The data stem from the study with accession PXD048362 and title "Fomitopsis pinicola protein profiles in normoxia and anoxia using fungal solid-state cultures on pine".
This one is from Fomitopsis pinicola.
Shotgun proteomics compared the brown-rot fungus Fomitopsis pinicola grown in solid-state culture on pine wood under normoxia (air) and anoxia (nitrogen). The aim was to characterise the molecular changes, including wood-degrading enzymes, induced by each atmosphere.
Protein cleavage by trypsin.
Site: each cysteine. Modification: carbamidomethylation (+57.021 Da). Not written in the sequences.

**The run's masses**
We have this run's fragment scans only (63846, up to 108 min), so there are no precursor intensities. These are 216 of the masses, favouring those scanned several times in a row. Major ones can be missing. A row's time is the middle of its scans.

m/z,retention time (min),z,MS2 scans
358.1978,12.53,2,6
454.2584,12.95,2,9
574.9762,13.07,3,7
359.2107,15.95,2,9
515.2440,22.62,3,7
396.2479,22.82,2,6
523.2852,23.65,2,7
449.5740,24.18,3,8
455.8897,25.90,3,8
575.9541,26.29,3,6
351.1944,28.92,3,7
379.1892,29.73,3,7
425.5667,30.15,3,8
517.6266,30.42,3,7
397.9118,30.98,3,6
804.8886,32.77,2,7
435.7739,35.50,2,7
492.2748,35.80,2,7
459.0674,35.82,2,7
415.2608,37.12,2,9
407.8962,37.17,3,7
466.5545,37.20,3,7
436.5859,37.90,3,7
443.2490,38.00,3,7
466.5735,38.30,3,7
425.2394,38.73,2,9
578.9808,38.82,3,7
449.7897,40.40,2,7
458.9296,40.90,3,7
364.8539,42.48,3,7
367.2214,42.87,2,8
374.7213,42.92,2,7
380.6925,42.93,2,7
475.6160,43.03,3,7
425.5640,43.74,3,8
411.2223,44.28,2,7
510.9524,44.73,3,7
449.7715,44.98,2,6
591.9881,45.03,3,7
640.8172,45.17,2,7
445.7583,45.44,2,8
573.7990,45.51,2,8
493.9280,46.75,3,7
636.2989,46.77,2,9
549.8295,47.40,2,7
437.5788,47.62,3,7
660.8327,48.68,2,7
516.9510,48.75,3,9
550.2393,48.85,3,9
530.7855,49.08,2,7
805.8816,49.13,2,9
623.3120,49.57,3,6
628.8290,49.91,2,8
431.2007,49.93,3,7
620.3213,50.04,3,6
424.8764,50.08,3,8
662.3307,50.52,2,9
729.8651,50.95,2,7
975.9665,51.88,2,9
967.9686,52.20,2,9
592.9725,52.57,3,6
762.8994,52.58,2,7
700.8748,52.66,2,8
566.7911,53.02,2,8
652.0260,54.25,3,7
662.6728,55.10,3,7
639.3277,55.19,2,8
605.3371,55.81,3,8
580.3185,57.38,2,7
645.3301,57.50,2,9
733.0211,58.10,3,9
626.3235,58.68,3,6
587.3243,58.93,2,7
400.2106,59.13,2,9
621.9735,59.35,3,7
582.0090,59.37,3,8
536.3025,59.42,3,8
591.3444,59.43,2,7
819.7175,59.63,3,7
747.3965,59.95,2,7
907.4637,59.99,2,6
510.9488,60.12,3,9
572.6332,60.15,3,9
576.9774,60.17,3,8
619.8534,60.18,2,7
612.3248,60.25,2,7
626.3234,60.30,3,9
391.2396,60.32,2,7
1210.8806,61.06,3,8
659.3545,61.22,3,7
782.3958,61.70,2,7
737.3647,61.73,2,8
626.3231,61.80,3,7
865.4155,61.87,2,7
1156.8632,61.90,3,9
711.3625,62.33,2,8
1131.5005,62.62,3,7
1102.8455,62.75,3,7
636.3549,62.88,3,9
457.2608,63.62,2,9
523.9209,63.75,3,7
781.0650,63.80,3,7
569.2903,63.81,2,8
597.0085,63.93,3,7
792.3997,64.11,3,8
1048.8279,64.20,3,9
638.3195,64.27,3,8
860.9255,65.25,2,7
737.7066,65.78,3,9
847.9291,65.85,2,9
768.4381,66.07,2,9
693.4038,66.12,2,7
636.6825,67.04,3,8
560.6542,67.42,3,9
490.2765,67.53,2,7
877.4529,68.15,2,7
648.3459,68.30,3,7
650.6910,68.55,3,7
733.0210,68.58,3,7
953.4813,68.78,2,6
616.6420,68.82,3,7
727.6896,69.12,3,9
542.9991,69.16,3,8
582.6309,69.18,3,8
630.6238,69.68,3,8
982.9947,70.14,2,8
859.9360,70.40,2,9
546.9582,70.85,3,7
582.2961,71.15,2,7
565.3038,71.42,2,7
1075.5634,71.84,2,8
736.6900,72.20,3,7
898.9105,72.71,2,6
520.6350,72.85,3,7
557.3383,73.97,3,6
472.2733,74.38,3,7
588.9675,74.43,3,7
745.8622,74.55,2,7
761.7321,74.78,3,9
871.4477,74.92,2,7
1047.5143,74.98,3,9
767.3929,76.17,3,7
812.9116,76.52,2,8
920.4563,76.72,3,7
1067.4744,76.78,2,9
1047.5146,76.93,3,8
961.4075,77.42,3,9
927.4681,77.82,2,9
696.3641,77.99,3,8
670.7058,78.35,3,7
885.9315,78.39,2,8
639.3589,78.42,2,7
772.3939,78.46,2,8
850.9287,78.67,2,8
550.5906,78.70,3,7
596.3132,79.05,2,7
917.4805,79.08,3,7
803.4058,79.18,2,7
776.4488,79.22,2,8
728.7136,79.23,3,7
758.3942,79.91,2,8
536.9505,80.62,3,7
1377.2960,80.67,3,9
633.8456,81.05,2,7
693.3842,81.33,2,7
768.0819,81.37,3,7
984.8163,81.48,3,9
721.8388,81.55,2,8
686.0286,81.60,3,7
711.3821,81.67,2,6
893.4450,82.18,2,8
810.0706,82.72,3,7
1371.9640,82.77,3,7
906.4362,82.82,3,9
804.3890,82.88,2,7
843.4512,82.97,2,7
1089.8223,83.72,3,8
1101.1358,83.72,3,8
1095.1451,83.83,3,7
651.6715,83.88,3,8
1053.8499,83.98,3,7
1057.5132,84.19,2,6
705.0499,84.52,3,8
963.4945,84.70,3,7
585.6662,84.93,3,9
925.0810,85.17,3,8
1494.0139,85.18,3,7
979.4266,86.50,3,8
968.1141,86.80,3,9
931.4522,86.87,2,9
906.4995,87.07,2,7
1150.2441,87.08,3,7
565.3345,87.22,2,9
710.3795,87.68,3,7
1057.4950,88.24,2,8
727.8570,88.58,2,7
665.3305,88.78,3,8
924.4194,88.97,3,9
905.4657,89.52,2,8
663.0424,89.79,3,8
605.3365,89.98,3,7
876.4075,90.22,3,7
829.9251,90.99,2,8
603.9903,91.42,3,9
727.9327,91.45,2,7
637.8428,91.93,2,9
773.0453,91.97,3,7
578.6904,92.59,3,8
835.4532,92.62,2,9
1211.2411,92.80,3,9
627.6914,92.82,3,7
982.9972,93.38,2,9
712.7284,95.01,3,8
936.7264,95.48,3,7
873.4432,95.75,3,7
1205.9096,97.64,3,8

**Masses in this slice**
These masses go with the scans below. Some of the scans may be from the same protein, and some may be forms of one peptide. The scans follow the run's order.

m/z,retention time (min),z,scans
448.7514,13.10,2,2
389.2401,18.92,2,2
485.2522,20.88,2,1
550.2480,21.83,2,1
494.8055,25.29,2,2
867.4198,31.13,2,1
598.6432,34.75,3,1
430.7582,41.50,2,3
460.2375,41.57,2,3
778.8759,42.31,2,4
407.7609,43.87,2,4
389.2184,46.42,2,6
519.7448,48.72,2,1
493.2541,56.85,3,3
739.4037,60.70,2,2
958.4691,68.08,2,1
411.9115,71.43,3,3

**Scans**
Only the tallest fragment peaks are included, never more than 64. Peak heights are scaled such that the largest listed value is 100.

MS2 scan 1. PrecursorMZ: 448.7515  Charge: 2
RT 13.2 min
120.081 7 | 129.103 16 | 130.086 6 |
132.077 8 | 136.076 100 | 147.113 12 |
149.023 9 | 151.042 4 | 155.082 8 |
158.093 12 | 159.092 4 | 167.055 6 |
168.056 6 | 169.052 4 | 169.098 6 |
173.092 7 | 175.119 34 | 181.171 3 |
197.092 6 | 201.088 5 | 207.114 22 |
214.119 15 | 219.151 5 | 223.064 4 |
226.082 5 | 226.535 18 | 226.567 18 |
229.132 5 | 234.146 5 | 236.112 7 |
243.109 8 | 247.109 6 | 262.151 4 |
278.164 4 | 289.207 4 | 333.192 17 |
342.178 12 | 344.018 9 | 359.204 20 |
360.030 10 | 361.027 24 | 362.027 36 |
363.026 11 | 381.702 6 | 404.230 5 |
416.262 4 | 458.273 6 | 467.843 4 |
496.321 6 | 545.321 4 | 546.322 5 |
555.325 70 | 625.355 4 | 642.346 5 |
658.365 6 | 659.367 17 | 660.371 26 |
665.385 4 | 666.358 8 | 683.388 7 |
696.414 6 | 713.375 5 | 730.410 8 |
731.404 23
Suggested sequence: VNQPVPSR (99%)
Fragment annotation: 555.33 is y5, 175.12 is y1, 359.20 is y3, 333.19 is y6-H2O²⁺, 214.12 is b2, 342.18 is b3, 158.09 is y1-NH3, 666.36 is y6-NH3, 683.39 is y6, 458.27 is y4, 197.09 is b2-NH3, 262.15 is y2, 278.16 is y5²⁺

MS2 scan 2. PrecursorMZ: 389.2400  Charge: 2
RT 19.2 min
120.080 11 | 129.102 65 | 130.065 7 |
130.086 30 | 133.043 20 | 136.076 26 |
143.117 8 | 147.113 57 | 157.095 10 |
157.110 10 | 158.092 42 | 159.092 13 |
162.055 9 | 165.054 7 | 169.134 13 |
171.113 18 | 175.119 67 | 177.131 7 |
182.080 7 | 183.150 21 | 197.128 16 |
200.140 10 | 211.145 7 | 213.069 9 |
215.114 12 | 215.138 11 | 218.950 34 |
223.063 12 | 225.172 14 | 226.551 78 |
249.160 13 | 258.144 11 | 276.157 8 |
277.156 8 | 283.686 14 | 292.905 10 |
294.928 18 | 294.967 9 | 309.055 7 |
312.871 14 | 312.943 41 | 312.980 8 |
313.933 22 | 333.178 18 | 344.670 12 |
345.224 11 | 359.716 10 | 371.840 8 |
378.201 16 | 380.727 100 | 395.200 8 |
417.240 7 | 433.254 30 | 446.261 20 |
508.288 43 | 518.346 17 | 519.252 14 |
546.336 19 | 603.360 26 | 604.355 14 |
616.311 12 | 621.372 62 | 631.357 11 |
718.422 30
Suggested sequence: no peptide assigned

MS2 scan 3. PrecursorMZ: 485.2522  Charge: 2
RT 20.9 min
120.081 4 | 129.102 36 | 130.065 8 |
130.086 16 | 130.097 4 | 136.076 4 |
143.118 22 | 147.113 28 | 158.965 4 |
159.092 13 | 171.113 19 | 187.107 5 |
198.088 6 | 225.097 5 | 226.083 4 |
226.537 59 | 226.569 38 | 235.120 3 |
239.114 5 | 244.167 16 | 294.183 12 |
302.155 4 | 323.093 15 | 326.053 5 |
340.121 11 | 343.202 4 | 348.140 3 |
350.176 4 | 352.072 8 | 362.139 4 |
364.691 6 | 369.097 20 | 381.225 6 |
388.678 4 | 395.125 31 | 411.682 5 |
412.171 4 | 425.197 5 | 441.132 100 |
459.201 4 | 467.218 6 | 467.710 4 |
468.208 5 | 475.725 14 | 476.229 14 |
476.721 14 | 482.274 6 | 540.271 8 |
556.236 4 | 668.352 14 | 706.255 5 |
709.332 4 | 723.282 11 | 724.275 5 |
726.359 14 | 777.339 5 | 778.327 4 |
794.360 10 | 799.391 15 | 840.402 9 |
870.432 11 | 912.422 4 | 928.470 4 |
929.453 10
Suggested sequence: VAMWTHPK (99%)
Fragment annotation: 129.10 is y1-H2O, 147.11 is y1, 143.12 is a2, 171.11 is b2, 244.17 is y2, 130.09 is y1-NH3, 799.39 is y6, 668.35 is y5, 159.09 is Imm-W, 870.43 is y7, 482.27 is y4, 381.23 is y3, 302.16 is b3, 556.24 is MWTH internal

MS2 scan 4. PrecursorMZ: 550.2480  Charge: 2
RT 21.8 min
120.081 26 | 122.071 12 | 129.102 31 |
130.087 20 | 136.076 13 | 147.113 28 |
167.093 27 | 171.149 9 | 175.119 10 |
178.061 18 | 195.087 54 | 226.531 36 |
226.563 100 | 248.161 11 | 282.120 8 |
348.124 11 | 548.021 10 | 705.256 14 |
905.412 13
Suggested sequence: GHSMEYFTK (99%)
Fragment annotation: 195.09 is b2, 129.10 is y1-H2O, 147.11 is y1, 167.09 is a2, 120.08 is Imm-F, 130.09 is y1-NH3, 905.41 is y7, 136.08 is Imm-Y, 248.16 is y2, 348.12 is SME internal, 282.12 is b3

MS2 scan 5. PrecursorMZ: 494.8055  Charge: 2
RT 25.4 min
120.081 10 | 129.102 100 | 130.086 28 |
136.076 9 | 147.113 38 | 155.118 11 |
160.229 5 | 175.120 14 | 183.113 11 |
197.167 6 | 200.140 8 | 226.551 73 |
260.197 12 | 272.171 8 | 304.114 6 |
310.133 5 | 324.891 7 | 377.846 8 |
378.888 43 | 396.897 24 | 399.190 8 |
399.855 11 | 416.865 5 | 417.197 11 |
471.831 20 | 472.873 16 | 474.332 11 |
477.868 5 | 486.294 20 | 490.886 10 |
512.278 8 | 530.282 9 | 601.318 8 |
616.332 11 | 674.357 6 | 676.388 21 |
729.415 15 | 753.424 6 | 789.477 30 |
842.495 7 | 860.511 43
Suggested sequence: KAISDTLLK (99%)
Fragment annotation: 129.10 is y1-H2O, 860.51 is y8, 147.11 is y1, 789.48 is y7, 130.09 is y1-NH3, 676.39 is y6, 486.29 is parent-NH3²⁺, 729.42 is b7, 260.20 is y2, 183.11 is b2-NH3, 417.20 is ISDT internal, 616.33 is b6, 474.33 is y4, 200.14 is b2, 842.50 is b8, 304.11 is SDT internal

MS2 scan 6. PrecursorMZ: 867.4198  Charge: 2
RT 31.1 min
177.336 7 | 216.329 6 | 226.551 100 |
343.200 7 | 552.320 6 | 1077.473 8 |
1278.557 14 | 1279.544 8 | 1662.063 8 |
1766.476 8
Suggested sequence: IAGTLNSSSEEENNLR (60%)
Fragment annotation: 1278.56 is y11, 1077.47 is y9, 343.20 is b4, 552.32 is b6-H2O

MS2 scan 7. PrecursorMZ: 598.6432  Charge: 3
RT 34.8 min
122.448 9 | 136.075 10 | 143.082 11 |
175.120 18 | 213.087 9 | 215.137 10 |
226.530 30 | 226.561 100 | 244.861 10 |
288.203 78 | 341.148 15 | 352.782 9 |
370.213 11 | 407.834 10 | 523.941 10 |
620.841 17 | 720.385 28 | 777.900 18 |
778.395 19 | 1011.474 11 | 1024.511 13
Suggested sequence: AAPDQALVPERDQDIR (90%)
Fragment annotation: 288.20 is y2, 720.39 is y12²⁺, 778.40 is y13²⁺ iso1, 175.12 is y1, 777.90 is y13²⁺, 620.84 is y10²⁺, 341.15 is PDQ internal, 143.08 is b2, 213.09 is PD internal

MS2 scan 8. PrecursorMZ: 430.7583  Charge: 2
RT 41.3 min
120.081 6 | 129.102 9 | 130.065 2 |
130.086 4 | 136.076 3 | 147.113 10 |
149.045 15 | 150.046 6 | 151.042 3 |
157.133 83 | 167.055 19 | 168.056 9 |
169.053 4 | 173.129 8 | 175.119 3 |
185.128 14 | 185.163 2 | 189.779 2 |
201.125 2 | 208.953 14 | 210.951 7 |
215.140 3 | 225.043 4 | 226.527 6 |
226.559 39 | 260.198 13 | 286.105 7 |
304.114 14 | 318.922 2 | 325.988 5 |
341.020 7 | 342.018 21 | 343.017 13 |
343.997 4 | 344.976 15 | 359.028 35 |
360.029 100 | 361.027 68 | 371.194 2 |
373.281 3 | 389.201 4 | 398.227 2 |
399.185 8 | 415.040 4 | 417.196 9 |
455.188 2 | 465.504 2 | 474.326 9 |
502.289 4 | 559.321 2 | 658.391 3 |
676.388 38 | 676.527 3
Against scan 5, the neutral mass is about 128.09 Da lighter. Shared peaks include that scan's y1, y2, y4 and y6.
Suggested sequence: AISDTLLK (98%)
Fragment annotation: 157.13 is a2, 676.39 is y6, 304.11 is SDT internal, 185.13 is b2, 260.20 is y2, 147.11 is y1, 417.20 is ISDT internal, 129.10 is y1-H2O, 474.33 is y4, 286.11 is SDT-H2O internal, 130.09 is y1-NH3, 373.28 is y3

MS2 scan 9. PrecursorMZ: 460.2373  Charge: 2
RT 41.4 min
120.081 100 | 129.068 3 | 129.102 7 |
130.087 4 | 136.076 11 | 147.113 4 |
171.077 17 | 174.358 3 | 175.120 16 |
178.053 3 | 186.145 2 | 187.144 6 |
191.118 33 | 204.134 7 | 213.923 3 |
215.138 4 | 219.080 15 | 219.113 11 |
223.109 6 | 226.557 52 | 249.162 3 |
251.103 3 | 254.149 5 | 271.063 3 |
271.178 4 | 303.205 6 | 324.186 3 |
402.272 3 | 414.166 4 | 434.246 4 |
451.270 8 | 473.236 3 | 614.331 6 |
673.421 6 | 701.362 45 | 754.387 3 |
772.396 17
Suggested sequence: FASYYIR (99%)
Fragment annotation: 120.08 is Imm-F, 701.36 is y5, 191.12 is a2, 772.40 is y6, 175.12 is y1, 219.11 is b2, 136.08 is Imm-Y, 451.27 is y3, 223.11 is SY-CO internal, 614.33 is y4, 271.18 is y2-NH3, 414.17 is SYY internal, 434.25 is y3-NH3, 251.10 is SY internal, 754.39 is y6-H2O

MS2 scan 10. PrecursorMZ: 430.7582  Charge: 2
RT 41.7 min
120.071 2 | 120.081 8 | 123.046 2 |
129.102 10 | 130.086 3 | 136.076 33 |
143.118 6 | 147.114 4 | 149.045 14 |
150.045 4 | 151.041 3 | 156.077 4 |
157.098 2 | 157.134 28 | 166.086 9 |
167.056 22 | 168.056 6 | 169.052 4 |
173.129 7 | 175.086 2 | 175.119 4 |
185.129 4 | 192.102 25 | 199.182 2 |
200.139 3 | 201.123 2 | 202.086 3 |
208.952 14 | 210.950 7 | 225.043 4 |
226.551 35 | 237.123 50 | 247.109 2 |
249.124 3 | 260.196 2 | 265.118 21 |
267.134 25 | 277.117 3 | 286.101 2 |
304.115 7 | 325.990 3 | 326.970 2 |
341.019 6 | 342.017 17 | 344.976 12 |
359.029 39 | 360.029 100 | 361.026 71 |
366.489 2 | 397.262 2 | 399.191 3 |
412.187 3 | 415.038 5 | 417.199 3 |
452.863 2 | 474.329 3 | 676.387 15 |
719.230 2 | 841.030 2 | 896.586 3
Same precursor as scan 8 and at about the same time. Shared peaks include scan 8's b2, y1, y2, y4 and y6.
Suggested sequence: AISDTLLK (90%)
Fragment annotation: 157.13 is a2, 676.39 is y6, 129.10 is y1-H2O, 185.13 is b2, 147.11 is y1, 130.09 is y1-NH3, 474.33 is y4, 260.20 is y2

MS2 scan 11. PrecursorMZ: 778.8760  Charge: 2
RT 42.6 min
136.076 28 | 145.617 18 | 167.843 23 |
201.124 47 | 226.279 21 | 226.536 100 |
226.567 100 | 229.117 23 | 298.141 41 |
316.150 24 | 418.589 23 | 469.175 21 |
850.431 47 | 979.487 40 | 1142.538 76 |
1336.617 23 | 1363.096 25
Suggested sequence: DLSVYESGAQATTSK (90%)
Fragment annotation: 1142.54 is y11, 850.43 is y9, 201.12 is a2, 298.14 is b3-H2O, 979.49 is y10, 136.08 is Imm-Y, 316.15 is b3, 229.12 is b2

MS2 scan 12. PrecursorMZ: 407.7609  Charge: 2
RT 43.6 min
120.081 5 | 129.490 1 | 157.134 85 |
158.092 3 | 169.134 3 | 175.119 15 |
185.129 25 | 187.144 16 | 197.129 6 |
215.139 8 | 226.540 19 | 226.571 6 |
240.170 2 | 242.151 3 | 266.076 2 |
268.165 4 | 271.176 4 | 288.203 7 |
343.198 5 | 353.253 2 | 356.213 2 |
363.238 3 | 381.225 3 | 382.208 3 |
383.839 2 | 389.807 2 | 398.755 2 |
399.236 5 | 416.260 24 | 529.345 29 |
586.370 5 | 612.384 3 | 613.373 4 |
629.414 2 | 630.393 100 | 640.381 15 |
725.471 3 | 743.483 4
Suggested sequence: ALTLQIR (99%)
Fragment annotation: 630.39 is y5, 157.13 is a2, 529.35 is y4, 185.13 is b2, 416.26 is y3, 187.14 is LT-CO internal, 175.12 is y1, 215.14 is LT internal, 288.20 is y2, 197.13 is LT-H2O internal, 399.24 is y3-NH3, 343.20 is TLQ internal, 268.17 is b3-H2O, 271.18 is y2-NH3, 613.37 is y5-NH3, 743.48 is y6, 242.15 is LQ internal, 158.09 is y1-NH3, 612.38 is y5-H2O, 725.47 is y6-H2O, 363.24 is y6-H2O²⁺, 398.76 is parent-H2O²⁺

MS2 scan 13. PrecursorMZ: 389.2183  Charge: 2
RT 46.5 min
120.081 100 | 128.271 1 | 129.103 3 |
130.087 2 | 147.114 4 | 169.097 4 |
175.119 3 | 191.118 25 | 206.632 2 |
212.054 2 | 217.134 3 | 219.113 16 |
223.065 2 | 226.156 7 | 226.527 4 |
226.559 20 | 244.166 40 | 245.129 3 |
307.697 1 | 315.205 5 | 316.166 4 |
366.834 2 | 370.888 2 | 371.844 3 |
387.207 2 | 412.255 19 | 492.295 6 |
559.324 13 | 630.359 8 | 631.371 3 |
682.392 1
Suggested sequence: FAFPAPK (99%)
Fragment annotation: 120.08 is Imm-F, 244.17 is y2, 191.12 is a2, 412.26 is y4, 219.11 is b2, 559.32 is y5, 630.36 is y6, 226.16 is y2-H2O, 315.21 is y3, 169.10 is PA internal, 316.17 is AFP internal, 147.11 is y1, 245.13 is FP internal, 129.10 is y1-H2O, 217.13 is FP-CO internal, 206.63 is y4²⁺, 130.09 is y1-NH3

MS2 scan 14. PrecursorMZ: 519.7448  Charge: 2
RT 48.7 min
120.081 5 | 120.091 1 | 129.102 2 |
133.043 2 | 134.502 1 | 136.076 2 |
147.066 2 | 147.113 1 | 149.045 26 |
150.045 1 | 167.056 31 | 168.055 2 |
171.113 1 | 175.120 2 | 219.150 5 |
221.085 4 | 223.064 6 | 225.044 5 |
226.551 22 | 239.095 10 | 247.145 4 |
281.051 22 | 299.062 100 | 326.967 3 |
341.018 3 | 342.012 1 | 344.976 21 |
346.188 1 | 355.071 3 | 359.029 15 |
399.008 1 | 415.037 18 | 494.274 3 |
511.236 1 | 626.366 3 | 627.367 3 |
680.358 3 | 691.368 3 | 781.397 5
Suggested sequence: CPTWTFAR (90%)
Fragment annotation: 120.08 is Imm-F, 781.40 is y6, 680.36 is y5, 494.27 is y4, 133.04 is a1, 175.12 is y1, 511.24 is parent-NH3²⁺

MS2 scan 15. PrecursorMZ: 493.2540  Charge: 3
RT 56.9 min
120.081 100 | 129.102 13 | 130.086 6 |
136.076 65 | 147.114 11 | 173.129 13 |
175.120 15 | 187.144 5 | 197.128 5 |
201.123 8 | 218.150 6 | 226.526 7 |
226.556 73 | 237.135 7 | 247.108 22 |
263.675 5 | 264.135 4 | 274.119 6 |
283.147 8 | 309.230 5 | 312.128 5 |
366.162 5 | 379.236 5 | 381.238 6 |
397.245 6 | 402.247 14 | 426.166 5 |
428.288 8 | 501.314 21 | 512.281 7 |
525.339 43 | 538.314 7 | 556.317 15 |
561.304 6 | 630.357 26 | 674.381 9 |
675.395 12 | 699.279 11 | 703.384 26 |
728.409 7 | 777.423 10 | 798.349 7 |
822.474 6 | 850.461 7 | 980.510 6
Suggested sequence: QYYFDVHPPLAK (99%)
Fragment annotation: 120.08 is Imm-F, 136.08 is Imm-Y, 525.34 is y5, 129.10 is y1-H2O, 699.28 is b5-H2O, 147.11 is y1, 201.12 is y2-NH3, 428.29 is y4, 798.35 is b6-H2O, 512.28 is y9²⁺, 237.14 is VH internal, 130.09 is y1-NH3, 218.15 is y2, 381.24 is y7²⁺, 274.12 is b2-H2O, 426.17 is YFD internal, 379.24 is PPLA internal, 264.14 is a2
Probable second peptide in the scan: RLQASFFEVVQR, 3+, precursor 493.94. Ions: 175.12 is y1, 402.25 is y3, 501.31 is y4, 556.32 is b5, 630.36 is y5, 777.42 is y6, 850.46 is b7

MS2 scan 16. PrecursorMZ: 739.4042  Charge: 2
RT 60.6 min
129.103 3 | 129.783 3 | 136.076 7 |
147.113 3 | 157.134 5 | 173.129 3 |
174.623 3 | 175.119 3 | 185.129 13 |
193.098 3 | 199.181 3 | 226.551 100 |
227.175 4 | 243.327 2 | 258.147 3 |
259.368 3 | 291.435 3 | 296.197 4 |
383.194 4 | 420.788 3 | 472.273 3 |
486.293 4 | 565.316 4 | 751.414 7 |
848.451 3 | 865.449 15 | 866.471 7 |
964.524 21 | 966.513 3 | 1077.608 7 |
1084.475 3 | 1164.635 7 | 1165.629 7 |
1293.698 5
Suggested sequence: LAESIVNSVQYVR (99%)
Fragment annotation: 964.52 is y8, 865.45 is y7, 185.13 is b2, 751.41 is y6, 1165.63 is y10 iso1, 1077.61 is y9, 136.08 is Imm-Y, 1164.64 is y10, 157.13 is a2, 1293.70 is y11, 565.32 is y4, 383.19 is b4-H2O, 175.12 is y1

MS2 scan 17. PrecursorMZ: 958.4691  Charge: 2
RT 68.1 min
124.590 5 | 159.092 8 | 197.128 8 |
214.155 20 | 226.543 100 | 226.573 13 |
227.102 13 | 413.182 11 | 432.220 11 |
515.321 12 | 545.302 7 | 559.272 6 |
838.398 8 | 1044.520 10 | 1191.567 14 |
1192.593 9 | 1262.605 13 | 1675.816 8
Suggested sequence: QLPEWAFNQQEINGNK (90%)
Fragment annotation: 214.16 is a2, 1191.57 is y10, 1262.61 is y11, 413.18 is PEW internal, 432.22 is y4, 159.09 is Imm-W, 545.30 is y5

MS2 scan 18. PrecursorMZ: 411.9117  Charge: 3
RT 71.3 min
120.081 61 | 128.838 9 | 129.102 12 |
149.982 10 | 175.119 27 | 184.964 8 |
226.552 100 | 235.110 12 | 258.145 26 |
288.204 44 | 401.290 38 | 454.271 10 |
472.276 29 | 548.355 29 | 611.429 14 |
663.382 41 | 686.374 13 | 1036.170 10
Suggested sequence: KETLVDFLIR (99%)
Fragment annotation: 120.08 is Imm-F, 288.20 is y2, 663.38 is y5, 401.29 is y3, 472.28 is b4, 548.36 is y4, 175.12 is y1, 258.15 is b2, 686.37 is b6, 454.27 is b4-H2O

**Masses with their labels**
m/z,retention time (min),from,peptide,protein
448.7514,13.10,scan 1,VNQPVPSR,ATP citrate synthase (S8DIY9)
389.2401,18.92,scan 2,unassigned,-
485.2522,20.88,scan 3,VAMWTHPK,Dolichyl-phosphate-mannose--protein mannosyltransferase (S8FH73)
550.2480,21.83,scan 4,GHSMEYFTK,Dolichyl-phosphate-mannose--protein mannosyltransferase (S8FH73)
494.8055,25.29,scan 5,KAISDTLLK,ATP citrate synthase (S8DIY9)
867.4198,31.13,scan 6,IAGTLNSSSEEENNLR (uncertain),"Protein kinase domain-containing protein (S8FBU3), if the peptide is right"
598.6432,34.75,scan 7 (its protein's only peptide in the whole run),AAPDQALVPERDQDIR,Cryptic loci regulator 2 N-terminal domain-containing protein (S8FR59) (rests on one peptide)
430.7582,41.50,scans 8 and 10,AISDTLLK,ATP citrate synthase (S8DIY9)
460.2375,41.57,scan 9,FASYYIR,Dolichyl-phosphate-mannose--protein mannosyltransferase (S8FH73)
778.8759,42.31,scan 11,DLSVYESGAQATTSK,ATP citrate synthase (S8DIY9)
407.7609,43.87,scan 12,ALTLQIR,ATP citrate synthase (S8DIY9)
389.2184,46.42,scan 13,FAFPAPK,ATP citrate synthase (S8DIY9)
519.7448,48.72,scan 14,CPTWTFAR,Carboxylic ester hydrolase (S8FL44)
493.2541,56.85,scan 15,QYYFDVHPPLAK,Dolichyl-phosphate-mannose--protein mannosyltransferase (S8FH73)
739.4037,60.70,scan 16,LAESIVNSVQYVR,Protein kinase domain-containing protein (S8FBU3)
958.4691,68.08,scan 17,QLPEWAFNQQEINGNK,Dolichyl-phosphate-mannose--protein mannosyltransferase (S8FH73)
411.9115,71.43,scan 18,KETLVDFLIR,ATP citrate synthase (S8DIY9)

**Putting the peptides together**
- Scans 1, 5, 8, 10, 11, 12, 13 and 18: 7 peptides of ATP citrate synthase (FOMPIDRAFT_1056543, S8DIY9, Fomitopsis schrenkii). These scans cover residues 35-41, 163-186, 193-202 and 259-273 of its 366 residues.
- Scans 3, 4, 9, 15 and 17: 5 peptides of Dolichyl-phosphate-mannose--protein mannosyltransferase (FOMPIDRAFT_1162813, S8FH73, Fomitopsis schrenkii). These scans cover residues 33-39, 41-52, 213-221 and 426-449 of its 714 residues.